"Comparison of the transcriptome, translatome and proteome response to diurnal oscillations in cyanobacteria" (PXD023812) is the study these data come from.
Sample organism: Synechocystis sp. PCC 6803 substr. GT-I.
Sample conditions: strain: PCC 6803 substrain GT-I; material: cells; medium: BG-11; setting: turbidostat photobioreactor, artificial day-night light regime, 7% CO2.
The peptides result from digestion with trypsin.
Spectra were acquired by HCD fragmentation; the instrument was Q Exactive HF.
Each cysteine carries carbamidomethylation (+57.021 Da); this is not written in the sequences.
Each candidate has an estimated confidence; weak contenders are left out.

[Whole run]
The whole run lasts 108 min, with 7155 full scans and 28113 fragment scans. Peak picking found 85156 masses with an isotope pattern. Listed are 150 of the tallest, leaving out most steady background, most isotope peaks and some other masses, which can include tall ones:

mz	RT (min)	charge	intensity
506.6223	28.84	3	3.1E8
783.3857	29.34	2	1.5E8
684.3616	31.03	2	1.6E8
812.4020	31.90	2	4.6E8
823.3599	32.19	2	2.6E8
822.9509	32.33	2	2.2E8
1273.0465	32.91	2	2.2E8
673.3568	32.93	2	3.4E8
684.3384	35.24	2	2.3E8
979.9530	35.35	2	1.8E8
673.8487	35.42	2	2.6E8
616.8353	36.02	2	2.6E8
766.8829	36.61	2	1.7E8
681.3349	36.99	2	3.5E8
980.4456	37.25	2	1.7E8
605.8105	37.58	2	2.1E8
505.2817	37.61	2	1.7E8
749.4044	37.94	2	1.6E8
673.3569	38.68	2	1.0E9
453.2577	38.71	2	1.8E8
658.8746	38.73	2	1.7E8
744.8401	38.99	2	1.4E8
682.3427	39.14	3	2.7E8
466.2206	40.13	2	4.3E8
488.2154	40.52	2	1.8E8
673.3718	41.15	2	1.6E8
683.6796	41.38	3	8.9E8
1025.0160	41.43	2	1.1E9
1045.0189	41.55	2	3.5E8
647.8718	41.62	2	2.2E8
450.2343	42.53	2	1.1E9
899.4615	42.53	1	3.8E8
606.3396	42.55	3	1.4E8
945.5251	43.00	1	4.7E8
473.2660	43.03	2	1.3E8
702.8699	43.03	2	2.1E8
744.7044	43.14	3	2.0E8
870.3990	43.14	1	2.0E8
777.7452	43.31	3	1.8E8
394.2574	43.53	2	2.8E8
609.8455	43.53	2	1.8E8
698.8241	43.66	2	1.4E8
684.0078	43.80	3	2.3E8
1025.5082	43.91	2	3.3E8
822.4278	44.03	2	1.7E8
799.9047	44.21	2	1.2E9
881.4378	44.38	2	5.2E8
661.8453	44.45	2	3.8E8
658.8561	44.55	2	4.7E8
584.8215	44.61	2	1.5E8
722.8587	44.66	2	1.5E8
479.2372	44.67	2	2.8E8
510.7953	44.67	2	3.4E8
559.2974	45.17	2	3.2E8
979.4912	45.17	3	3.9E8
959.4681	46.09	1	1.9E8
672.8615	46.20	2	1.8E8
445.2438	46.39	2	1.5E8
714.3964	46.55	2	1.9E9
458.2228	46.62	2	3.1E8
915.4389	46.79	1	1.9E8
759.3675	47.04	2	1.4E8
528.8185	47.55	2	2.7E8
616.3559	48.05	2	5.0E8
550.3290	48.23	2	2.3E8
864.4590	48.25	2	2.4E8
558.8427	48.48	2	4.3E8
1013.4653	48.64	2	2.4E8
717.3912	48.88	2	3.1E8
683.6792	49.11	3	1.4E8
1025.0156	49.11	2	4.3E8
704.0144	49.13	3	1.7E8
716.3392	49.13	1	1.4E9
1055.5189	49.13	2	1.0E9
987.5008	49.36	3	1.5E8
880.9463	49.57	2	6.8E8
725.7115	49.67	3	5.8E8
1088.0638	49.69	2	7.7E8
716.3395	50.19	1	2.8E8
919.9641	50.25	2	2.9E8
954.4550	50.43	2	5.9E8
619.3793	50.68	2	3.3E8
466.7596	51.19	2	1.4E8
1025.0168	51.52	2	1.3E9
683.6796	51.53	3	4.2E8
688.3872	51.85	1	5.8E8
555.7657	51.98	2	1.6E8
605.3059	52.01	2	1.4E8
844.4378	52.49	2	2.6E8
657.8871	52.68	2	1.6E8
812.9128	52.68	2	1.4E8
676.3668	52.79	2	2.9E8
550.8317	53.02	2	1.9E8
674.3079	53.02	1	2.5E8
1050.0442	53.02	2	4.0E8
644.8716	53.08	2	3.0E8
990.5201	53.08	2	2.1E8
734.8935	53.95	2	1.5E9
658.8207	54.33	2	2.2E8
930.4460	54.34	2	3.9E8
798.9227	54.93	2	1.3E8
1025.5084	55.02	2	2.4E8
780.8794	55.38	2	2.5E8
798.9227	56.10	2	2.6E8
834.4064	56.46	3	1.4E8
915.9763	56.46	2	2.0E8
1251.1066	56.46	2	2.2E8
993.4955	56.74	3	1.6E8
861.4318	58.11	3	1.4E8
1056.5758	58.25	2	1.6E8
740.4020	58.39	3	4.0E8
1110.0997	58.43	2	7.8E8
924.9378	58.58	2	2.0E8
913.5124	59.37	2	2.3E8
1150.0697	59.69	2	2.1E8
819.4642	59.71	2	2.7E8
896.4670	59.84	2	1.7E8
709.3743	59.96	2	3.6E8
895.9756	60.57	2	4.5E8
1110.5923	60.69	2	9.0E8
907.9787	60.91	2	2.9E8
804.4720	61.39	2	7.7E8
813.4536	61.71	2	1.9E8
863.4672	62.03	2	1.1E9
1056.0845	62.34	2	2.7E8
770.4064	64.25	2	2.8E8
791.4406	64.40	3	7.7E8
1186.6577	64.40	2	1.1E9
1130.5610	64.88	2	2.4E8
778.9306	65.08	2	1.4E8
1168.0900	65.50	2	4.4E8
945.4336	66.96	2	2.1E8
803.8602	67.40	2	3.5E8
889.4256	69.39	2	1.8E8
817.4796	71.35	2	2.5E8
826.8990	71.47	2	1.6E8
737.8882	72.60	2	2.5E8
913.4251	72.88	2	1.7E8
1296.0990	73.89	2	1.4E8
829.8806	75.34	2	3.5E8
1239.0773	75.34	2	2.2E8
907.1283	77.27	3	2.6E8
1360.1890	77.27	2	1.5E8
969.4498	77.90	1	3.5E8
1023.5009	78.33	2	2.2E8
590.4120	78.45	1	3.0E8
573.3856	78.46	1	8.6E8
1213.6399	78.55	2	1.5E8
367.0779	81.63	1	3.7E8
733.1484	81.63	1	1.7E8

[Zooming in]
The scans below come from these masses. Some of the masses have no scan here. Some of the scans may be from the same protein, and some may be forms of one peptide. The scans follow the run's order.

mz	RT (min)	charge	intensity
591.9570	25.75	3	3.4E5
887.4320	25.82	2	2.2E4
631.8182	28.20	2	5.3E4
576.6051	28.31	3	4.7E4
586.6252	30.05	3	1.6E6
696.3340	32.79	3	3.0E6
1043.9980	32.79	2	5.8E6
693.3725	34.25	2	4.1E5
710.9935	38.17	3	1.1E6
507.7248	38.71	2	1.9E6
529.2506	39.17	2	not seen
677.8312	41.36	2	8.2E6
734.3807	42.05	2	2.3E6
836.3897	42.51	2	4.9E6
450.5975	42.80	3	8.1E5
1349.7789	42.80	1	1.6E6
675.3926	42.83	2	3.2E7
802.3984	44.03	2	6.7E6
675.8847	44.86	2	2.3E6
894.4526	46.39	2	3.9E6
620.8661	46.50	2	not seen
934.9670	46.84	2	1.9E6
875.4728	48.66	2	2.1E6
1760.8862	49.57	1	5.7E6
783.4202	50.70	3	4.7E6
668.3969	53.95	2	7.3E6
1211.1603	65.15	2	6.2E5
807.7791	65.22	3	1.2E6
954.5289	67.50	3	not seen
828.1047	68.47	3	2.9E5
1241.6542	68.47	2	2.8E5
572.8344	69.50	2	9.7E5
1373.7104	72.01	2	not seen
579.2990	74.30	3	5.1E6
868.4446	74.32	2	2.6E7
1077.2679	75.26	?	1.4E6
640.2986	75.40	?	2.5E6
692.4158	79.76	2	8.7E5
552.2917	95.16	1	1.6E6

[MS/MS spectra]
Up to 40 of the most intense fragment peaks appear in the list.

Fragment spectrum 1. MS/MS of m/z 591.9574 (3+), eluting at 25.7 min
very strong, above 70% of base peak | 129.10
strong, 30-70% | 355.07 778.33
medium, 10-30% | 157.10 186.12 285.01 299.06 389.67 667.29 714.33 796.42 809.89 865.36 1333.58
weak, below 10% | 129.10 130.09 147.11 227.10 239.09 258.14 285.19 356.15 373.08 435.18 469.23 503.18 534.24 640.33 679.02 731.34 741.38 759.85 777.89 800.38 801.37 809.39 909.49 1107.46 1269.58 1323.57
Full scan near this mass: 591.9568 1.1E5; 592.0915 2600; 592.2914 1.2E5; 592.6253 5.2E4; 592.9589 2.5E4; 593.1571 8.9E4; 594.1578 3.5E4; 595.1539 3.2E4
Marked peaks: 129.10 -> a_2; 778.33 -> y_6; 157.10 -> b_2; 186.12 -> int. GK; 667.29 -> y_11²⁺; 1333.58 -> y_11; 796.42 -> b_8; 389.67 -> y_6²⁺; 865.36 -> y_7; 714.33 -> y_6-CH4SO; 809.89 -> y_14²⁺ M+1; 809.39 -> y_14²⁺; 1269.58 -> y_11-CH4SO; 759.85 -> y_13²⁺; 731.34 -> y_12²⁺; 356.15 -> int. PEE; 147.11 -> y_1; 130.09 -> y_1-NH3; 285.19 -> int. VGK; 534.24 -> y_4; 503.18 -> int. PM[Oxidation]EE; 258.14 -> y_2-H2O; 227.10 -> int. PE; 800.38 -> y_14-H2O²⁺; 469.23 -> int. PEEL
Sequences that fit:
1) GVVGKPEELSPM[Oxidation]EEEK (almost certain, 99%)

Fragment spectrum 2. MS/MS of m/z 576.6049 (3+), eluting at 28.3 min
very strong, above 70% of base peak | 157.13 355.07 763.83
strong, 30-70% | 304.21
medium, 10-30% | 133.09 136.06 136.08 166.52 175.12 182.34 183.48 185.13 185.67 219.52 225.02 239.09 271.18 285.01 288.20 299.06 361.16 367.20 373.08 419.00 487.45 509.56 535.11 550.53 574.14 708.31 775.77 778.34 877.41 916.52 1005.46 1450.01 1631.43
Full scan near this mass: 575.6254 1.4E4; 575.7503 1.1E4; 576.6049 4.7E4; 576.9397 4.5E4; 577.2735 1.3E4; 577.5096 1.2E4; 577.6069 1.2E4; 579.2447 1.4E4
Marked peaks: 157.13 -> a_2; 763.83 -> y_13-NH3²⁺; 778.34 -> y_6; 288.20 -> y_2; 708.31 -> y_12²⁺; 185.13 -> b_2; 175.12 -> y_1; 877.41 -> y_7; 1005.46 -> y_8; 271.18 -> y_2-NH3
Sequences that fit:
1) ALQGESHQVDDMEIR (almost certain, 99%)

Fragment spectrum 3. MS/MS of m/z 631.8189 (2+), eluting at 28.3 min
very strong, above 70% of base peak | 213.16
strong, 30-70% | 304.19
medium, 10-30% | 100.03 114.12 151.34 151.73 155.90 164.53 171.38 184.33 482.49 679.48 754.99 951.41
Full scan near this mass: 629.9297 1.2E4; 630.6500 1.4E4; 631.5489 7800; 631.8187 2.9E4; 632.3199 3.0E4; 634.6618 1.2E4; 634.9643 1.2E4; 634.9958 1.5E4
Marked peaks: 213.16 -> b_2; 951.41 -> y_8
Sequences that fit:
1) VLVPTM[Oxidation]DNETK (about even, 60%)

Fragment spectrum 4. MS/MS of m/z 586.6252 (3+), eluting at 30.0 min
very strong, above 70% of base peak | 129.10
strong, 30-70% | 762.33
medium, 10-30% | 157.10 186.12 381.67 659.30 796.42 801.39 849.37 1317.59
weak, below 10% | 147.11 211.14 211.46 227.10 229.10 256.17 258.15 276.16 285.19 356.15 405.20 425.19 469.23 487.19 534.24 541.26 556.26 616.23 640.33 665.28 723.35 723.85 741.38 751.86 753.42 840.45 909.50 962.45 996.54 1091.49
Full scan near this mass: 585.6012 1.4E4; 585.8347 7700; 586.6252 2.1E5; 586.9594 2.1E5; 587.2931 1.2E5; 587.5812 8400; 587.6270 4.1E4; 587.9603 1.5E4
Against scan 1, the neutral mass is about 16.00 Da lighter. Shared peaks include scan 1's b_2, b_8, y_1 and y_4. Moved by the same mass, divided by the ion's charge: scan 1's y_6 to 762.33, y_6²⁺ to 381.67, y_7 to 849.37, y_11 to 1317.59, y_11²⁺ to 659.30.
Marked peaks: 129.10 -> a_2; 762.33 -> y_6; 1317.59 -> y_11; 381.67 -> y_6²⁺; 157.10 -> b_2; 186.12 -> int. GK; 849.37 -> y_7; 801.39 -> y_14²⁺; 796.42 -> b_8; 659.30 -> y_11²⁺; 665.28 -> y_5; 751.86 -> y_13²⁺; 285.19 -> int. VGK; 534.24 -> y_4; 276.16 -> y_2; 356.15 -> int. PEE; 909.50 -> b_9; 962.45 -> y_8; 258.15 -> y_2-H2O; 1091.49 -> y_9; 556.26 -> int. PEELS; 227.10 -> int. PE; 469.23 -> int. PEEL; 487.19 -> int. PMEE; 405.20 -> y_3; 616.23 -> int. PMEEE; 147.11 -> y_1; 723.85 -> y_12²⁺ M+1; 229.10 -> int. PM; 996.54 -> b_10; 425.19 -> y_7²⁺; 256.17 -> b_3; 723.35 -> y_12²⁺
Sequences that fit:
1) GVVGKPEELSPMEEEK (almost certain, 99%)

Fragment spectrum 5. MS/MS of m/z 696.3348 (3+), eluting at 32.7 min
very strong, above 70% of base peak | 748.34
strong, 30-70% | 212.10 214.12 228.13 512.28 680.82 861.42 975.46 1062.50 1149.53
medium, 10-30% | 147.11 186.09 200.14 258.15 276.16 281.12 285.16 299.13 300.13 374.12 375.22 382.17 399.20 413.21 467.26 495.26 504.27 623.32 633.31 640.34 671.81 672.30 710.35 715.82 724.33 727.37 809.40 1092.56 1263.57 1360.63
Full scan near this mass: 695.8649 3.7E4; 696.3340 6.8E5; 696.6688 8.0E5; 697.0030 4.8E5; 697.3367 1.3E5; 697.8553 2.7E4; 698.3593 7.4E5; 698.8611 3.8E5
Marked peaks: 748.34 -> y_6; 680.82 -> y_12²⁺; 975.46 -> y_8; 214.12 -> b_2; 861.42 -> y_7; 212.10 -> int. PN; 1149.53 -> y_10; 1062.50 -> y_9; 228.13 -> int. NI; 512.28 -> b_5; 285.16 -> b_3; 633.31 -> y_5; 276.16 -> y_2; 672.30 -> y_12-NH3²⁺; 399.20 -> b_4; 186.09 -> int. NA; 710.35 -> b_8-NH3; 1263.57 -> y_11; 1360.63 -> y_12; 413.21 -> int. NANI; 299.13 -> int. SPN; 375.22 -> y_3; 147.11 -> y_1; 671.81 -> y_12-H2O²⁺; 623.32 -> b_7-NH3; 724.33 -> y_13²⁺; 727.37 -> b_8; 382.17 -> b_4-NH3; 200.14 -> int. NI-CO; 300.13 -> int. NAN; 495.26 -> b_5-NH3; 504.27 -> y_4; 258.15 -> y_2-H2O; 715.82 -> y_13-NH3²⁺; 374.12 -> int. DEE; 640.34 -> b_7; 281.12 -> int. SPN-H2O
Sequences that fit:
1) VNANIGASPNSSNIDEEVEK (almost certain, 99%)

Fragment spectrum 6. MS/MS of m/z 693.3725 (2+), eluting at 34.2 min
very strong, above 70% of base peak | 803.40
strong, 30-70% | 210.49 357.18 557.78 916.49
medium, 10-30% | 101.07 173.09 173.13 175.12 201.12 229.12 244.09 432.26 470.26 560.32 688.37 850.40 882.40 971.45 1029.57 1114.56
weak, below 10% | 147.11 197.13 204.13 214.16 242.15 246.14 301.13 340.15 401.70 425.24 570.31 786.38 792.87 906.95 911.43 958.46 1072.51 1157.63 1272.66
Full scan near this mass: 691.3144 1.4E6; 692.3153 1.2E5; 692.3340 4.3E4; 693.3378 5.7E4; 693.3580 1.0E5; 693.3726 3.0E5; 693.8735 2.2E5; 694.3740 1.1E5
Marked peaks: 357.18 -> b_3; 916.49 -> y_8; 101.07 -> immonium Q; 1029.57 -> y_9; 470.26 -> b_4; 1272.66 -> y_11; 340.15 -> b_3-NH3; 147.11 -> y_1; 204.13 -> y_2
Sequences that fit:
1) LENLQEELGRGK (highly likely, 90%)

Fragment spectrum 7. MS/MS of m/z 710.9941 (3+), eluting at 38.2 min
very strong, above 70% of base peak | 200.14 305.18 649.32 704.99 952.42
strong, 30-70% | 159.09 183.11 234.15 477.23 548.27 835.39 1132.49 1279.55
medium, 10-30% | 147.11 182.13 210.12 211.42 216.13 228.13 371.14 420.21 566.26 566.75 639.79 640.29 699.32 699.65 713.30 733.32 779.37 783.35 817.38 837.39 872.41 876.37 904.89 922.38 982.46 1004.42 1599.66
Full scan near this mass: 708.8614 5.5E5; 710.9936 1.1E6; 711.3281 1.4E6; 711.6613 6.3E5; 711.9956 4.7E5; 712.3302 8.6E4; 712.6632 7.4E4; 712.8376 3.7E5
Marked peaks: 649.32 -> y_7; 704.99 -> precursor-H2O³⁺; 952.42 -> y_16²⁺; 305.18 -> y_3; 200.14 -> a_2; 835.39 -> y_8; 548.27 -> y_6; 159.09 -> immonium W; 477.23 -> y_5; 234.15 -> y_2; 1132.49 -> b_9-NH3; 1279.55 -> b_10-NH3; 1004.42 -> b_8-NH3; 982.46 -> y_9; 420.21 -> y_4; 371.14 -> b_3-NH3; 566.75 -> b_9-NH3²⁺; 566.26 -> b_9-H2O²⁺; 228.13 -> b_2; 210.12 -> b_2-H2O; 147.11 -> y_1; 904.89 -> b_15-H2O²⁺; 713.30 -> b_6-NH3; 876.37 -> b_7-NH3; 783.35 -> b_12-H2O²⁺; 733.32 -> b_11-NH3²⁺; 216.13 -> y_2-H2O; 779.37 -> y_13²⁺; 639.79 -> b_10-H2O²⁺; 872.41 -> y_15²⁺; 817.38 -> y_8-H2O
Sequences that fit:
1) QVCADRYQQFWTAGN[Deamidated]ASK (almost certain, 99%)

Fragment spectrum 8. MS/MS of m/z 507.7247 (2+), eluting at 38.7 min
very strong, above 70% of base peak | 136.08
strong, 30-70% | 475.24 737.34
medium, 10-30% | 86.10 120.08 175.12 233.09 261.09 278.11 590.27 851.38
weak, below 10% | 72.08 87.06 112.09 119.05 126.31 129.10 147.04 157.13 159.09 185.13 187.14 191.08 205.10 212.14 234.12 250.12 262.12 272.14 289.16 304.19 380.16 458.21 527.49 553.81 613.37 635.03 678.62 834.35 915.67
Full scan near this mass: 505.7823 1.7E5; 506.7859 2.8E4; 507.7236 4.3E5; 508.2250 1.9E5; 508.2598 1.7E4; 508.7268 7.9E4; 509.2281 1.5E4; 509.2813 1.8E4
Marked peaks: 136.08 -> immonium Y; 475.24 -> y_3; 737.34 -> y_5; 278.11 -> b_2; 590.27 -> y_4; 175.12 -> y_1; 261.09 -> b_2-NH3; 120.08 -> immonium F; 851.38 -> y_6; 834.35 -> y_6-NH3; 289.16 -> y_2; 250.12 -> a_2; 159.09 -> immonium W; 272.14 -> y_2-NH3; 458.21 -> y_3-NH3; 87.06 -> immonium N; 234.12 -> int. NF-CO; 112.09 -> immonium R-NH3; 262.12 -> int. NF
Sequences that fit:
1) YNFDWNR (almost certain, 99%)

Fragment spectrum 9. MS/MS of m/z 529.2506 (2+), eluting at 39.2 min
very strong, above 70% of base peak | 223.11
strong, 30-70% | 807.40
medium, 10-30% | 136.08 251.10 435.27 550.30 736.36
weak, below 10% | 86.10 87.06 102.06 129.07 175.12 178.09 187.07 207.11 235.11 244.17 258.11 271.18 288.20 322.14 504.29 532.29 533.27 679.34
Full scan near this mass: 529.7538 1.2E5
Marked peaks: 223.11 -> a_2; 807.40 -> y_7; 251.10 -> b_2; 435.27 -> y_3; 736.36 -> y_6; 550.30 -> y_4; 136.08 -> immonium Y; 175.12 -> y_1; 679.34 -> y_5; 322.14 -> b_3; 86.10 -> immonium L/I; 207.11 -> int. YA-CO; 288.20 -> y_2; 235.11 -> int. YA; 129.07 -> int. AG; 102.06 -> immonium E; 533.27 -> y_4-NH3; 532.29 -> y_4-H2O; 258.11 -> int. AGE; 187.07 -> int. GE; 271.18 -> y_2-NH3
Sequences that fit:
1) SYAGEN[Deamidated]FLR (almost certain, 99%)

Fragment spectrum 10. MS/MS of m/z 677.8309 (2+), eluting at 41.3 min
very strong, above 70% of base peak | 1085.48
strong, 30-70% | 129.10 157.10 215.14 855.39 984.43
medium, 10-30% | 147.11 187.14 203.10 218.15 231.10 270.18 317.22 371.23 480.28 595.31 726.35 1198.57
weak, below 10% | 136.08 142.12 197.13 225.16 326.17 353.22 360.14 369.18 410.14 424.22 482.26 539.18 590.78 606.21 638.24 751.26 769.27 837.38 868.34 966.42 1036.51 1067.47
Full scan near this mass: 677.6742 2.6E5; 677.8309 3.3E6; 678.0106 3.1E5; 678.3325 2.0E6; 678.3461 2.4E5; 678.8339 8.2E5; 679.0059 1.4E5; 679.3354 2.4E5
Marked peaks: 1085.48 -> y_9; 129.10 -> a_2; 984.43 -> y_8; 855.39 -> y_7; 157.10 -> b_2; 215.14 -> int. IT; 726.35 -> y_6; 218.15 -> y_2; 270.18 -> b_3; 480.28 -> y_4; 187.14 -> int. IT-CO; 1198.57 -> y_10; 317.22 -> y_3; 595.31 -> y_5; 371.23 -> b_4; 231.10 -> int. TE; 203.10 -> int. TE-CO; 147.11 -> y_1; 197.13 -> int. IT-H2O; 966.42 -> y_8-H2O; 360.14 -> int. TEE; 353.22 -> b_4-H2O; 590.78 -> y_10-H2O²⁺; 1067.47 -> y_9-H2O; 410.14 -> int. MDY; 482.26 -> b_5-H2O; 837.38 -> y_7-H2O; 136.08 -> immonium Y; 539.18 -> int. EMDY
Sequences that fit:
1) GVITEEMDYVAK (almost certain, 99%)

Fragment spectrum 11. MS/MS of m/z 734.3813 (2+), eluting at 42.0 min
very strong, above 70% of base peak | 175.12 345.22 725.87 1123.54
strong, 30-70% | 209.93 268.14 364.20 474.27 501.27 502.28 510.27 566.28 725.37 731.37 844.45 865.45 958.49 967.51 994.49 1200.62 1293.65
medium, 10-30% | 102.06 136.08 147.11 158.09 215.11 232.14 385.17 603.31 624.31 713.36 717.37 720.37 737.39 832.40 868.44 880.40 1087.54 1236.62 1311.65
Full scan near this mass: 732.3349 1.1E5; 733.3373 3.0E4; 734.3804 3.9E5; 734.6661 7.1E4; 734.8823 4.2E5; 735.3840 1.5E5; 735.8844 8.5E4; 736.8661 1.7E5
Marked peaks: 345.22 -> y_3; 1123.54 -> b_9; 175.12 -> y_1; 725.87 -> precursor-NH3²⁺; 958.49 -> y_8; 994.49 -> b_8; 268.14 -> b_2; 1200.62 -> y_10; 474.27 -> y_4; 510.27 -> b_4; 731.37 -> y_6; 725.37 -> precursor-H2O²⁺; 865.45 -> b_7; 364.20 -> b_3-NH3; 1293.65 -> b_11; 844.45 -> y_7; 232.14 -> y_2; 603.31 -> y_5; 737.39 -> b_6; 713.36 -> y_6-H2O; 215.11 -> y_2-NH3; 102.06 -> immonium E; 1236.62 -> b_10; 1087.54 -> y_9; 624.31 -> b_5; 158.09 -> y_1-NH3; 720.37 -> b_6-NH3
Sequences that fit:
1) [Gln->pyro-Glu]-QRLENLQEELGR (almost certain, 99%)

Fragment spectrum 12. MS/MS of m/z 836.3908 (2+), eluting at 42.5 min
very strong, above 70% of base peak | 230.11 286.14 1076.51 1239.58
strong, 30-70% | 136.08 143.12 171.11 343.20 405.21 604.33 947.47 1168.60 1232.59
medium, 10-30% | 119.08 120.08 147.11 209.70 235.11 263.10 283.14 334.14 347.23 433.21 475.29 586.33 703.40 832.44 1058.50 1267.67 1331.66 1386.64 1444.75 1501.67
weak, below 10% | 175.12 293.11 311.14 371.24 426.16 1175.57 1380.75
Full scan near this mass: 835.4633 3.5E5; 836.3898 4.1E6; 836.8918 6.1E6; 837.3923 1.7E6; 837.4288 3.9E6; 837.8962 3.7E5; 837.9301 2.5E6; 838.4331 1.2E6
Marked peaks: 286.14 -> b_3; 1076.51 -> y_9; 1239.58 -> y_10; 230.11 -> int. QT; 947.47 -> y_8; 171.11 -> b_2; 143.12 -> a_2; 604.33 -> y_5; 136.08 -> immonium Y; 405.21 -> a_4; 832.44 -> y_7; 120.08 -> immonium F; 235.11 -> int. DF-CO; 703.40 -> y_6; 1501.67 -> y_12; 1386.64 -> y_11; 334.14 -> int. ADF; 347.23 -> y_3; 475.29 -> y_4; 147.11 -> y_1; 1058.50 -> y_9-H2O; 263.10 -> int. DF; 283.14 -> int. FY-CO; 433.21 -> b_4; 311.14 -> int. FY; 426.16 -> int. DFY; 293.11 -> int. YE
Sequences that fit:
1) VADFYEDEVEQTVK (almost certain, 99%)

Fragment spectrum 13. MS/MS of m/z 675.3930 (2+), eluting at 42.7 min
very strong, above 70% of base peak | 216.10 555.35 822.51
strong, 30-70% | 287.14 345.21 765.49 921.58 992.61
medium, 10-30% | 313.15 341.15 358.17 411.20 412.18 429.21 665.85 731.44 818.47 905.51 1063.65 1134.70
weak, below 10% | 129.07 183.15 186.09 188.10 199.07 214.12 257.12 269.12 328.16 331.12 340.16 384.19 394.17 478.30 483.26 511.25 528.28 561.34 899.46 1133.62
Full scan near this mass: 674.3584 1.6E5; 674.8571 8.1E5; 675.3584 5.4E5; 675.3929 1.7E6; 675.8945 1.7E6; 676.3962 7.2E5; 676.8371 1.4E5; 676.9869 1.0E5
Marked peaks: 822.51 -> y_8; 555.35 -> y_5; 216.10 -> b_2; 345.21 -> y_3; 287.14 -> b_3; 921.58 -> y_9; 992.61 -> y_10; 765.49 -> y_7; 1063.65 -> y_11; 429.21 -> b_5; 358.17 -> b_4; 412.18 -> b_5-NH3; 341.15 -> b_4-NH3; 411.20 -> b_5-H2O; 528.28 -> b_6; 257.12 -> int. NAA; 328.16 -> int. NAAA; 188.10 -> a_2; 511.25 -> b_6-NH3; 214.12 -> int. AAA; 340.16 -> b_4-H2O; 199.07 -> b_2-NH3; 186.09 -> int. NA; 269.12 -> b_3-H2O
Sequences that fit:
1) TNAAAVGPIPLPTK (almost certain, 99%)
Another precursor seems to contribute: QSDLSSGLSLVSR, charge 2, m/z 674.86; its peaks: 331.12 -> b_3; 561.34 -> y_5; 731.44 -> y_7; 818.47 -> y_8; 905.51 -> y_9; 1133.62 -> y_11

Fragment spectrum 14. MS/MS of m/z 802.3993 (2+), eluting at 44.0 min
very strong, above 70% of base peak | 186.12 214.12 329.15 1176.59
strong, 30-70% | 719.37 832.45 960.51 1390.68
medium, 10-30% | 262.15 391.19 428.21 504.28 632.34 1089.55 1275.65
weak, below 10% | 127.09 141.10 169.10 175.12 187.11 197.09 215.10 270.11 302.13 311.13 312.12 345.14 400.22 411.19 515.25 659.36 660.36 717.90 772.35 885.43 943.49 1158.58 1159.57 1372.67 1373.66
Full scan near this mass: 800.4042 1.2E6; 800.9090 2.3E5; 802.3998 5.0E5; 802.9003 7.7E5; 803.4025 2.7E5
Marked peaks: 1176.59 -> y_10; 186.12 -> a_2; 329.15 -> b_3; 214.12 -> b_2; 1390.68 -> y_12; 719.37 -> y_6; 832.45 -> y_7; 960.51 -> y_8; 1089.55 -> y_9; 1275.65 -> y_11; 262.15 -> y_2; 391.19 -> y_3; 504.28 -> y_4; 428.21 -> b_4; 632.34 -> y_5; 169.10 -> int. VS-H2O; 312.12 -> b_3-NH3; 175.12 -> y_1; 215.10 -> int. VD; 1159.57 -> y_10-NH3; 400.22 -> a_4; 187.11 -> int. VS; 197.09 -> b_2-NH3; 1373.66 -> y_12-NH3; 1158.58 -> y_10-H2O; 345.14 -> int. SEQ; 772.35 -> b_7; 885.43 -> b_8; 943.49 -> y_8-NH3; 515.25 -> b_5; 411.19 -> b_4-NH3; 1372.67 -> y_12-H2O; 302.13 -> int. DVS; 311.13 -> b_3-H2O
Sequences that fit:
1) NVDVSEQLSQLESR (almost certain, 99%)

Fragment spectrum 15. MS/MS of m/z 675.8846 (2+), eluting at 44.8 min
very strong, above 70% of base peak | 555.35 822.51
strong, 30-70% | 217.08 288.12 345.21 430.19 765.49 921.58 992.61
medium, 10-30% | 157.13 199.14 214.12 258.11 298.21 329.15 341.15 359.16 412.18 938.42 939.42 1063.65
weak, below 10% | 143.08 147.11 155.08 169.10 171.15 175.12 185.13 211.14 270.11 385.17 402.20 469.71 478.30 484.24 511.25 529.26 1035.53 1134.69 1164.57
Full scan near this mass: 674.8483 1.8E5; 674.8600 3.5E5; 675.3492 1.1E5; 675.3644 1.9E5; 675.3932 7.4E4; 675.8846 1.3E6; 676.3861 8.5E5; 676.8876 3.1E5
Compared with scan 13, this peptide measures about 0.98 Da heavier. Shared peaks include that scan's y_3, y_5, y_7, y_8, y_9, y_10 and y_11. Moved by the same mass: that scan's b_2 to 217.08, b_3 to 288.12, b_4 to 359.16, b_5 to 430.19, b_6 to 529.26.
Marked peaks: 822.51 -> y_8; 555.35 -> y_5; 345.21 -> y_3; 288.12 -> b_3; 921.58 -> y_9; 217.08 -> b_2; 430.19 -> b_5; 765.49 -> y_7; 992.61 -> y_10; 359.16 -> b_4; 412.18 -> b_5-H2O; 1063.65 -> y_11; 258.11 -> int. N[Deamidated]AA; 341.15 -> b_4-H2O; 214.12 -> int. AAA; 329.15 -> int. N[Deamidated]AAA; 270.11 -> b_3-H2O; 529.26 -> b_6; 147.11 -> y_1; 143.08 -> int. AA; 402.20 -> a_5; 1134.69 -> y_12; 155.08 -> int. GP; 211.14 -> int. PI; 511.25 -> b_6-H2O
Sequences that fit:
1) TN[Deamidated]AAAVGPIPLPTK (almost certain, 98%)

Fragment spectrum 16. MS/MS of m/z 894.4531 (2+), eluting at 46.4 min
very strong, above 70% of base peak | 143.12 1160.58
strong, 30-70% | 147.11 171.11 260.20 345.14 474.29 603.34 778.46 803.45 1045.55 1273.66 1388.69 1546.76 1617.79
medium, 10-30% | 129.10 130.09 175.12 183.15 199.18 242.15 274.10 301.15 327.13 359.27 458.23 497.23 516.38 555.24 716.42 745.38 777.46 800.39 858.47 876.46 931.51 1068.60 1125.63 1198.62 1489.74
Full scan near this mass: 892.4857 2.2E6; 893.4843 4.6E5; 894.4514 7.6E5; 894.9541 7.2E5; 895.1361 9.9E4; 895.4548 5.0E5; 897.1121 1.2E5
Marked peaks: none
Sequences that fit: unidentified

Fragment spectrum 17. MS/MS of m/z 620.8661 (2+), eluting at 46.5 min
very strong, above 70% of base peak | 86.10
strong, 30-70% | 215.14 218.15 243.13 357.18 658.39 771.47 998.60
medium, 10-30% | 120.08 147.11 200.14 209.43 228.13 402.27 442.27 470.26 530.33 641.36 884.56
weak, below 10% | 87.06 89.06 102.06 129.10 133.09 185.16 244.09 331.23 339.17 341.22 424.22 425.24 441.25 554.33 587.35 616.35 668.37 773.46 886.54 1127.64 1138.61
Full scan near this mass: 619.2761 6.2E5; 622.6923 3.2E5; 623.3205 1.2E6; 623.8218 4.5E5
Marked peaks: 86.10 -> immonium L/I; 771.47 -> y_7; 215.14 -> a_2; 357.18 -> b_3; 243.13 -> b_2; 998.60 -> y_9; 658.39 -> y_6; 218.15 -> y_2; 200.14 -> y_2-H2O; 530.33 -> y_5; 641.36 -> y_6-NH3; 884.56 -> y_8; 147.11 -> y_1; 402.27 -> y_4; 228.13 -> int. NL; 470.26 -> b_4; 442.27 -> a_4; 102.06 -> immonium E; 87.06 -> immonium N; 129.10 -> y_1-H2O; 1127.64 -> y_10; 441.25 -> int. LQQA; 331.23 -> y_3; 341.22 -> int. NLL; 244.09 -> int. EN; 339.17 -> b_3-H2O
Sequences that fit:
1) LENLLQQAIAK (almost certain, 99%)

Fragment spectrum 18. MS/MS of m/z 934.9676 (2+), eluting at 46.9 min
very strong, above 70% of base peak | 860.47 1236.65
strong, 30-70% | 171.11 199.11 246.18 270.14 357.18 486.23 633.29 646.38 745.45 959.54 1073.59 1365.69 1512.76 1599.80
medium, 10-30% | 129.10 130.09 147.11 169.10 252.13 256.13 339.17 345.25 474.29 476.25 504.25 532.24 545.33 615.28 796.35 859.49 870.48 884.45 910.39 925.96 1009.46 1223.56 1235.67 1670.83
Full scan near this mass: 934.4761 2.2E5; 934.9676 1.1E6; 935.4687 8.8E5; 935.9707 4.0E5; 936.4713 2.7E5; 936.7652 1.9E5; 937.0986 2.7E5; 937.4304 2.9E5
Marked peaks: 860.47 -> y_8; 1236.65 -> y_11; 1365.69 -> y_12; 1073.59 -> y_10; 270.14 -> b_3; 646.38 -> y_6; 199.11 -> b_2; 745.45 -> y_7; 1599.80 -> y_14; 1512.76 -> y_13; 633.29 -> b_6; 357.18 -> b_4; 959.54 -> y_9; 171.11 -> a_2; 246.18 -> y_2; 486.23 -> b_5-H2O; 339.17 -> b_4-H2O; 147.11 -> y_1; 1670.83 -> y_15; 1009.46 -> b_9; 884.45 -> y_16²⁺; 345.25 -> y_3; 615.28 -> b_6-H2O; 474.29 -> y_4; 504.25 -> b_5; 252.13 -> b_3-H2O; 169.10 -> int. PA; 256.13 -> int. PAS; 532.24 -> int. PASFE; 545.33 -> y_5; 925.96 -> precursor-H2O²⁺; 1223.56 -> b_11; 129.10 -> y_1-H2O; 476.25 -> a_5; 910.39 -> b_8; 130.09 -> y_1-NH3; 796.35 -> b_7
Sequences that fit:
1) TPASFEYNVN[Deamidated]VTAEVVK (almost certain, 99%)

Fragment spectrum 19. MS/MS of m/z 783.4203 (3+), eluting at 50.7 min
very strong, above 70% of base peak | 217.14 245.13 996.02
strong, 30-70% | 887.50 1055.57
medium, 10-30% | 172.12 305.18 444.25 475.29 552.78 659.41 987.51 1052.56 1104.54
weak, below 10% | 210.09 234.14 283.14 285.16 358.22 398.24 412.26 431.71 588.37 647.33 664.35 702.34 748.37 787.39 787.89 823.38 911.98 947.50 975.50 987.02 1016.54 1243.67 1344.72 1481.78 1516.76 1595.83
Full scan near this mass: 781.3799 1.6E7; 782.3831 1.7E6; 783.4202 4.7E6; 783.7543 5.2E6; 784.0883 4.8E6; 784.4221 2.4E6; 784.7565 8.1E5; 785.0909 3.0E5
Marked peaks: 217.14 -> a_2; 245.13 -> b_2; 996.02 -> y_19²⁺; 887.50 -> y_9; 475.29 -> y_5; 987.51 -> b_9-NH3; 1052.56 -> y_20²⁺; 444.25 -> y_9²⁺; 305.18 -> y_3; 659.41 -> y_7; 358.22 -> b_3; 588.37 -> y_6; 283.14 -> int. PAN; 234.14 -> y_2; 987.02 -> y_19-H2O²⁺; 647.33 -> int. PANINH; 1016.54 -> y_10; 911.98 -> y_17²⁺; 1344.72 -> y_13; 1243.67 -> y_12; 1595.83 -> y_15; 947.50 -> y_18²⁺; 1481.78 -> y_14; 664.35 -> y_13-NH3²⁺
Sequences that fit:
1) MIIPANINHTNLEPMAIGIASK (almost certain, 99%)

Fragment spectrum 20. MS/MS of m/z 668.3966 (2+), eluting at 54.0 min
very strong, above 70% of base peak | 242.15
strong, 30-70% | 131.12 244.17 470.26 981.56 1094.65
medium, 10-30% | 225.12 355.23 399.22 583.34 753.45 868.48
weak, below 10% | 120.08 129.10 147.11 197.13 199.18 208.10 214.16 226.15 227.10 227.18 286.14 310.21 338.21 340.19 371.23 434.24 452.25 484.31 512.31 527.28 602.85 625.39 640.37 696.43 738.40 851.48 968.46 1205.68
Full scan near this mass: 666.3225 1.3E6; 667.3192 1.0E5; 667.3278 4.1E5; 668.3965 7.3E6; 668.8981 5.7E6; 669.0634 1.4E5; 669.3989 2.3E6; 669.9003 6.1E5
Marked peaks: 242.15 -> b_2; 470.26 -> y_4; 244.17 -> y_2; 1094.65 -> y_10; 981.56 -> y_9; 868.48 -> y_8; 355.23 -> b_3; 225.12 -> b_2-NH3; 753.45 -> b_7; 583.34 -> b_5; 399.22 -> int. IIDG; 214.16 -> a_2; 286.14 -> int. IDG; 199.18 -> int. II-CO; 226.15 -> y_2-H2O; 602.85 -> y_11-H2O²⁺; 227.18 -> int. II; 1205.68 -> y_11-NH3; 227.10 -> int. PE; 129.10 -> y_1-H2O; 147.11 -> y_1; 640.37 -> b_6; 340.19 -> int. IPE; 338.21 -> b_3-NH3; 452.25 -> y_4-H2O; 696.43 -> y_6
Sequences that fit:
1) LQIIDGIIPEPK (almost certain, 99%)

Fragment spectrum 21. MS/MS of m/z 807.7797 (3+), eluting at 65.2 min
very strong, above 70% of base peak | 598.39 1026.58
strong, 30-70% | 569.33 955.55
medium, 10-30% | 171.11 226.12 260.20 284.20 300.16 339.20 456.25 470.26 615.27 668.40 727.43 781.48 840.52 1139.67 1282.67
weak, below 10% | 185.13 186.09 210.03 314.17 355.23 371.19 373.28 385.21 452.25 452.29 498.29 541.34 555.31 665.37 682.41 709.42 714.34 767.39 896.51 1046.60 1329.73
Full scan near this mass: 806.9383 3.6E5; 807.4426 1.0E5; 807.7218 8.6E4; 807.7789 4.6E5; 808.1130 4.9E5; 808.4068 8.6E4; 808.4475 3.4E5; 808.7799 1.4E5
Marked peaks: 1026.58 -> y_9; 598.39 -> y_5; 955.55 -> y_8; 569.33 -> b_6; 668.40 -> b_7; 1139.67 -> y_10; 840.52 -> y_7; 727.43 -> y_6; 470.26 -> b_5; 339.20 -> int. PQI; 171.11 -> b_2; 226.12 -> int. PQ; 284.20 -> b_3; 300.16 -> int. LAD; 260.20 -> y_2; 781.48 -> b_8; 1282.67 -> b_13; 709.42 -> y_6-H2O; 452.29 -> int. PQII; 452.25 -> b_5-H2O; 373.28 -> y_3; 385.21 -> int. ADVV; 185.13 -> int. AL; 355.23 -> b_4; 186.09 -> int. GQ; 541.34 -> a_6; 896.51 -> b_9; 371.19 -> int. ALAD; 314.17 -> int. DVV
Sequences that fit:
1) VALADVVLDNSGQIADLEPQIIK (almost certain, 99%)

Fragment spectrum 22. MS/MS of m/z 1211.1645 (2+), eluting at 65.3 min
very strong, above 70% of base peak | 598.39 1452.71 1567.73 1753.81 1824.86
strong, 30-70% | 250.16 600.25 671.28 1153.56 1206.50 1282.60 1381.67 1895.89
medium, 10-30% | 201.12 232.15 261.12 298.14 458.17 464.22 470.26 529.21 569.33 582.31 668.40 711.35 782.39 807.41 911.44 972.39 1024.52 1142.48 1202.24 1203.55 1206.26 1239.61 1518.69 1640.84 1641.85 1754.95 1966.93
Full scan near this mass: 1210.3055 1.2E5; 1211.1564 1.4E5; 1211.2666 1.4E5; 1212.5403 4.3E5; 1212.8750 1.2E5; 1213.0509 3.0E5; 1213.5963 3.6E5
The same neutral mass as scan 21, in a different charge state and at about the same time. Shared peaks include scan 21's b_5, b_6, b_7 and y_5.
Marked peaks: 598.39 -> y_5; 569.33 -> b_6; 470.26 -> b_5; 1641.85 -> y_15 M+1; 1640.84 -> y_15; 668.40 -> b_7
Sequences that fit:
1) VALADVVLDNSGQIADLEPQIIK (about even, 60%)

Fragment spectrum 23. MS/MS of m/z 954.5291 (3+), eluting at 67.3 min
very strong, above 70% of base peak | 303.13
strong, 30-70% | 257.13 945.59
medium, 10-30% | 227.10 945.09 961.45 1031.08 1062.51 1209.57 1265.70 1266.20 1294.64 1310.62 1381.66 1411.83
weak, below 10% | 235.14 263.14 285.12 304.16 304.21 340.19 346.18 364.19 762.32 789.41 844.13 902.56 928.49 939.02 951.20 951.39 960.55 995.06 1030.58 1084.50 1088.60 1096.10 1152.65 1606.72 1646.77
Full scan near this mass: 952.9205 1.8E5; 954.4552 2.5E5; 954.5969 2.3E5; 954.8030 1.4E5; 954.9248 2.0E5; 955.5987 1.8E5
Marked peaks: 1266.20 -> y_23²⁺ M+1; 1411.83 -> y_13; 1265.70 -> y_23²⁺; 1031.08 -> y_19²⁺ M+1; 1152.65 -> y_21²⁺; 1030.58 -> y_19²⁺; 1096.10 -> y_20²⁺; 995.06 -> y_18²⁺; 1088.60 -> y_10; 844.13 -> y_23³⁺; 960.55 -> y_9
Sequences that fit:
1) ALFPELMAIQAQHPLIQGLSNLSLTR (highly likely, 90%)

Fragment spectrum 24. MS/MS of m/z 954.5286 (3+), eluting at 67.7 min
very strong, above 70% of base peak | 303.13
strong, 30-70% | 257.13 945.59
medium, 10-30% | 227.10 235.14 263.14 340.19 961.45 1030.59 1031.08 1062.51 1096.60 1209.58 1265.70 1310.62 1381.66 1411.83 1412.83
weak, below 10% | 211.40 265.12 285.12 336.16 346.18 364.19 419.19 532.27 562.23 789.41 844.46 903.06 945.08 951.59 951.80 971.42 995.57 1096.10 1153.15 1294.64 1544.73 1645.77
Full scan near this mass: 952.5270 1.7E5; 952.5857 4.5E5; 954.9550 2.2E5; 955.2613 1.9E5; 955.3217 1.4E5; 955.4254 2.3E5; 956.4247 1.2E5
The same precursor as scan 23 and at about the same time. Recurring here: scan 23's y_13, y_19²⁺, y_20²⁺ and y_23²⁺.
Marked peaks: 1412.83 -> y_13 M+1; 1265.70 -> y_23²⁺; 1411.83 -> y_13; 1096.60 -> b_10-H2O; 1030.59 -> y_19²⁺; 1096.10 -> y_20²⁺
Sequences that fit:
1) ALFPELMAIQAQHPLIQGLSNLSLTR (about even, 60%)

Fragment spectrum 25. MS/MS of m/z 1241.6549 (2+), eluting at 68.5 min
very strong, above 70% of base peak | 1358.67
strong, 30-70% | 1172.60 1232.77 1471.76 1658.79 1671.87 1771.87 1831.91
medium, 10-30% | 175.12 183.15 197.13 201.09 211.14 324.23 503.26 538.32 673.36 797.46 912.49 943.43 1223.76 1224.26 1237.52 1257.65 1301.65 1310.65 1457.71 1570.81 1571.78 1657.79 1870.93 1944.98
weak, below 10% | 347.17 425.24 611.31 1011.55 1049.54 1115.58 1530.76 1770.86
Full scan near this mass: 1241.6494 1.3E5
Marked peaks: 1358.67 -> y_16; 1471.76 -> y_17; 1172.60 -> y_14; 1831.91 -> y_20; 1671.87 -> y_19; 673.36 -> y_7; 1570.81 -> y_18; 1944.98 -> y_21; 503.26 -> y_5; 1301.65 -> y_15; 197.13 -> int. VP; 211.14 -> int. PI; 183.15 -> int. PI-CO; 175.12 -> y_1; 324.23 -> int. PIL; 538.32 -> b_5; 912.49 -> b_8; 347.17 -> y_3; 1115.58 -> y_13; 425.24 -> b_4; 1011.55 -> b_9
Sequences that fit:
1) LDVPILCTVIGEGGSGGALGIGVGDR (almost certain, 99%)

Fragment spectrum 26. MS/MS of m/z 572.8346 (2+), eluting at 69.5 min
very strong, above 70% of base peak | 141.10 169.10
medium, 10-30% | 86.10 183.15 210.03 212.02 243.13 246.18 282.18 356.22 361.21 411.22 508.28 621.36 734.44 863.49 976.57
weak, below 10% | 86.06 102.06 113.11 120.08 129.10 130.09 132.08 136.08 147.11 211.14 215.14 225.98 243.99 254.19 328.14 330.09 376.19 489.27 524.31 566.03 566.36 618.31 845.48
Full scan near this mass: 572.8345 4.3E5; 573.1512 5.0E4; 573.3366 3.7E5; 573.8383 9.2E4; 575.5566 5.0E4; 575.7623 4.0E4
Marked peaks: 169.10 -> b_2; 141.10 -> a_2; 86.10 -> immonium L/I; 863.49 -> y_7; 976.57 -> y_8; 246.18 -> y_2; 734.44 -> y_6; 411.22 -> b_4; 282.18 -> b_3; 508.28 -> y_4; 621.36 -> y_5; 243.13 -> int. IE; 356.22 -> int. IEL; 361.21 -> y_3; 147.11 -> y_1; 376.19 -> int. LFD; 524.31 -> b_5; 129.10 -> y_1-H2O; 845.48 -> y_7-H2O; 215.14 -> int. IE-CO; 130.09 -> y_1-NH3; 489.27 -> int. LLFD; 120.08 -> immonium F; 254.19 -> a_3; 102.06 -> immonium E
Sequences that fit:
1) [Delta:H(2)C(2)]-AAIELLFDVK (highly likely, 85%)

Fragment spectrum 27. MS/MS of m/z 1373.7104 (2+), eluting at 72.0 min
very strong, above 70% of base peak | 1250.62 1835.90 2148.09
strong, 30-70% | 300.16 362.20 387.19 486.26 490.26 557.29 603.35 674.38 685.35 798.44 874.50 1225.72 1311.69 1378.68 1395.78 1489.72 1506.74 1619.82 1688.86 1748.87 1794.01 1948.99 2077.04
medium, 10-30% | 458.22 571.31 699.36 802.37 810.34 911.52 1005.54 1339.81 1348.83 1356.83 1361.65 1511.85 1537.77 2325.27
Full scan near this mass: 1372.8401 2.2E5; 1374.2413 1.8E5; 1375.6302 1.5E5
Marked peaks: 1835.90 -> y_17; 1250.62 -> y_12; 2148.09 -> y_21; 798.44 -> b_9; 674.38 -> y_6; 2077.04 -> y_20; 486.26 -> b_5; 1489.72 -> y_14-NH3; 1506.74 -> y_14; 603.35 -> y_5; 1378.68 -> y_13; 874.50 -> y_8; 1948.99 -> y_18; 1619.82 -> y_15; 490.26 -> y_4; 300.16 -> int. DAI; 362.20 -> y_3; 387.19 -> int. ISDA; 1748.87 -> y_16; 1005.54 -> y_9; 1361.65 -> y_13-NH3; 911.52 -> b_10; 458.22 -> int. SEIQ
Sequences that fit:
1) VISDAIAGAISEIQQGGMMSLALQQSK (almost certain, 99%)

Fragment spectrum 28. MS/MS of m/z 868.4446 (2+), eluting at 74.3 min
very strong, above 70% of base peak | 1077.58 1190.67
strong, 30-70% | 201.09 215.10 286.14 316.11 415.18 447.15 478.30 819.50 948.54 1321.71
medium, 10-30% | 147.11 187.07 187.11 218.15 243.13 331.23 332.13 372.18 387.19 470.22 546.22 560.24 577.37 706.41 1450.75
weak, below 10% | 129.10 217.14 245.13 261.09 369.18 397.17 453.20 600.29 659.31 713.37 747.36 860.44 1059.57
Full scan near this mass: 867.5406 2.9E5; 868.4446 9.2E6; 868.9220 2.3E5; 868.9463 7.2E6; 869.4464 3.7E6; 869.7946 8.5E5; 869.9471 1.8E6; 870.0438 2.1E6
Marked peaks: 1077.58 -> y_9; 1190.67 -> y_10; 215.10 -> b_2; 286.14 -> b_3; 948.54 -> y_8; 1321.71 -> y_11; 478.30 -> y_4; 316.11 -> int. DAE; 415.18 -> b_4; 201.09 -> int. AE; 447.15 -> int. DAEM; 819.50 -> y_7; 218.15 -> y_2; 706.41 -> y_6; 331.23 -> y_3; 577.37 -> y_5; 332.13 -> int. AEM; 387.19 -> a_4; 546.22 -> b_5; 1450.75 -> y_12; 187.11 -> a_2; 147.11 -> y_1; 187.07 -> int. DA; 372.18 -> int. LEE; 243.13 -> int. LE; 1059.57 -> y_9-H2O; 261.09 -> int. EM; 217.14 -> int. ML-CO; 397.17 -> b_4-H2O; 245.13 -> int. ML; 129.10 -> y_1-H2O; 659.31 -> b_6
Sequences that fit:
1) VDAEMLEELEVFLAK (almost certain, 99%)

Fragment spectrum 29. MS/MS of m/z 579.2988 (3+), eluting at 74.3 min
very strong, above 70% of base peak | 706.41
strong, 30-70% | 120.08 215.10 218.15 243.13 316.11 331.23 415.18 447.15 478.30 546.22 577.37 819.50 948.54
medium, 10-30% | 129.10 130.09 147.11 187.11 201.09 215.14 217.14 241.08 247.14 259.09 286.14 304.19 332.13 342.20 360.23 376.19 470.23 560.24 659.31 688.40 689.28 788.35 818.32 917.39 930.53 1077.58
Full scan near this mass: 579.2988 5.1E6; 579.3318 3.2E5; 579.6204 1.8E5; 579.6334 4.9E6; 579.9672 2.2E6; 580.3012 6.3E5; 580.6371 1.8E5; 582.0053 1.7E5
The same neutral mass as scan 28, at another charge and at about the same time. The peaks in common include scan 28's y_2, y_3, y_4, y_5, y_6, y_7, y_8 and y_9.
Marked peaks: 706.41 -> y_6; 577.37 -> y_5; 478.30 -> y_4; 218.15 -> y_2; 819.50 -> y_7; 447.15 -> int. DAEM; 331.23 -> y_3; 120.08 -> immonium F; 243.13 -> int. LE; 948.54 -> y_8; 316.11 -> int. DAE; 215.10 -> b_2; 415.18 -> b_4; 546.22 -> b_5; 1077.58 -> y_9; 147.11 -> y_1; 332.13 -> int. AEM; 201.09 -> int. AE; 215.14 -> int. LE-CO; 259.09 -> int. EE; 376.19 -> int. EVF; 187.11 -> a_2; 688.40 -> y_6-H2O; 788.35 -> b_7; 342.20 -> int. LEV; 286.14 -> b_3; 130.09 -> y_1-NH3; 360.23 -> int. VFL; 129.10 -> y_1-H2O; 241.08 -> int. EE-H2O; 659.31 -> b_6; 917.39 -> b_8; 930.53 -> y_8-H2O; 247.14 -> int. VF
Sequences that fit:
1) VDAEMLEELEVFLAK (almost certain, 99%)

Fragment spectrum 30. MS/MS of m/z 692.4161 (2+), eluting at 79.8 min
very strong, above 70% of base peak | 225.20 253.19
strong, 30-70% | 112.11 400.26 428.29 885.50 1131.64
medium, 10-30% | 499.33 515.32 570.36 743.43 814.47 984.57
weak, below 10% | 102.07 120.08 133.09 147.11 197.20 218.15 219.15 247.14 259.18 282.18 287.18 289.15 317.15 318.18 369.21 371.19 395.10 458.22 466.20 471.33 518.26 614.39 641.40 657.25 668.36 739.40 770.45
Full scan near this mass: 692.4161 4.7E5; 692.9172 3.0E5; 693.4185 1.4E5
Marked peaks: 253.19 -> b_2; 225.20 -> a_2; 400.26 -> b_3; 1131.64 -> y_11; 885.50 -> y_9; 112.11 -> a_1; 428.29 -> y_4; 814.47 -> y_8; 984.57 -> y_10; 515.32 -> y_5; 499.33 -> b_4; 743.43 -> y_7; 570.36 -> b_5; 614.39 -> y_6; 218.15 -> y_2; 219.15 -> int. FV-CO; 282.18 -> int. PLA; 471.33 -> a_4; 120.08 -> immonium F; 369.21 -> int. SPLA; 247.14 -> int. FV; 147.11 -> y_1; 641.40 -> b_6; 318.18 -> int. FVA; 770.45 -> b_7; 371.19 -> int. VAAE
Sequences that fit:
1) [Delta:H(2)C(2)]-ILFVAAEVSPLAK (highly likely, 85%)

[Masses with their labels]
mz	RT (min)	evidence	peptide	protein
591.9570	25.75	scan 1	GVVGKPEELSPM[Oxidation]EEEK	glgA1
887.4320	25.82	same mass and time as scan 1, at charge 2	GVVGKPEELSPM[Oxidation]EEEK	glgA1
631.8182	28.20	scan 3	VLVPTM[Oxidation]DNETK (uncertain)	Sll0606 protein (Q55723), if the peptide is right
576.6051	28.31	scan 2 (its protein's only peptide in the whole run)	ALQGESHQVDDMEIR	Slr0487 protein (Q55178) (rests on one peptide)
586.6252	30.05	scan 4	GVVGKPEELSPMEEEK	glgA1
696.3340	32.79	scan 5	VNANIGASPNSSNIDEEVEK	thiC
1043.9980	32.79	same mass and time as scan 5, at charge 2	VNANIGASPNSSNIDEEVEK	thiC
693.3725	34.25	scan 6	LENLQEELGRGK	sll0209
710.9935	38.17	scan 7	QVCADRYQQFWTAGN[Deamidated]ASK	fbaA
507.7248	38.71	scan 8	YNFDWNR	thiC
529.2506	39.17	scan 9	SYAGEN[Deamidated]FLR	fbaA
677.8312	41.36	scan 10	GVITEEMDYVAK	thiC
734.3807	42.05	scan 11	[Gln->pyro-Glu]-QRLENLQEELGR	sll0209
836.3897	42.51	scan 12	VADFYEDEVEQTVK	pilC
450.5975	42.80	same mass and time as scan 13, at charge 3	TNAAAVGPIPLPTK	rpsJ
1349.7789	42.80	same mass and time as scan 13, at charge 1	TNAAAVGPIPLPTK	rpsJ
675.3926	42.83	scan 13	TNAAAVGPIPLPTK	rpsJ
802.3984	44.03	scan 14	NVDVSEQLSQLESR	accA
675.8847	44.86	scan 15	TN[Deamidated]AAAVGPIPLPTK	rpsJ
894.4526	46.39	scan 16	unlabelled	-
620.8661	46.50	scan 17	LENLLQQAIAK	Slr1102 protein (P72746)
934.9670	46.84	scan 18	TPASFEYNVN[Deamidated]VTAEVVK	fbaA
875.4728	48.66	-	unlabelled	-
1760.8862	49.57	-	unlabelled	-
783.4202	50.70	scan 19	MIIPANINHTNLEPMAIGIASK	thiC
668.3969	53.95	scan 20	LQIIDGIIPEPK	accA
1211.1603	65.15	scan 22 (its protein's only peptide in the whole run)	VALADVVLDNSGQIADLEPQIIK (uncertain)	coaE, if the peptide is right (rests on one peptide)
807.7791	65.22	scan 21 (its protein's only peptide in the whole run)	VALADVVLDNSGQIADLEPQIIK	coaE (rests on one peptide)
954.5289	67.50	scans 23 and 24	ALFPELMAIQAQHPLIQGLSNLSLTR	Slr1102 protein (P72746)
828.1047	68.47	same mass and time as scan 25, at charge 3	LDVPILCTVIGEGGSGGALGIGVGDR	accA
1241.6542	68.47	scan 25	LDVPILCTVIGEGGSGGALGIGVGDR	accA
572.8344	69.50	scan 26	[Delta:H(2)C(2)]-AAIELLFDVK	rplW
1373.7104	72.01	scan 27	VISDAIAGAISEIQQGGMMSLALQQSK	pilC
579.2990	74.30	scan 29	VDAEMLEELEVFLAK	thiC
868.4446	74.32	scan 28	VDAEMLEELEVFLAK	thiC
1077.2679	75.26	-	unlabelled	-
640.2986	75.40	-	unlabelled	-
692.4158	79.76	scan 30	[Delta:H(2)C(2)]-ILFVAAEVSPLAK	glgA1
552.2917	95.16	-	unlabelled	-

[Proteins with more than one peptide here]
- Scans 1, 4 and 30: 2 peptides of Glycogen synthase 1 (glgA1, P74521). These scans cover residues 3-15 and 453-468 of its 477 residues.
- Scans 5, 8, 10, 19, 28 and 29: 5 peptides of Phosphomethylpyrimidine synthase (thiC, Q55894). These scans cover residues 24-35, 53-74, 77-96, 387-393 and 437-451 of its 459 residues.
- Scans 6 and 11: 2 peptides of Long-chain acyl-[acyl-carrier-protein] reductase (sll0209, Q55687). These scans cover residues 192-205 of its 340 residues.
- Scans 7, 9 and 18: 3 peptides of Fructose-bisphosphate aldolase class 2 (fbaA, Q55664). These scans cover residues 55-63, 114-130 and 314-331 of its 359 residues.
- Scans 12 and 27: 2 peptides of Pilin biogenesis protein (pilC, P74465). These scans cover residues 196-222 and 248-261 of its 298 residues.
- Scans 14, 20 and 25: 3 peptides of Acetyl-coenzyme A carboxylase carboxyl transferase subunit alpha (accA, P74638). These scans cover residues 35-48, 193-218 and 263-274 of its 326 residues.
- Scans 17 and 23: 2 peptides of Slr1102 protein (slr1102, P72746). These scans cover residues 230-255 and 604-614 of its 853 residues. Scan 24 may belong here too.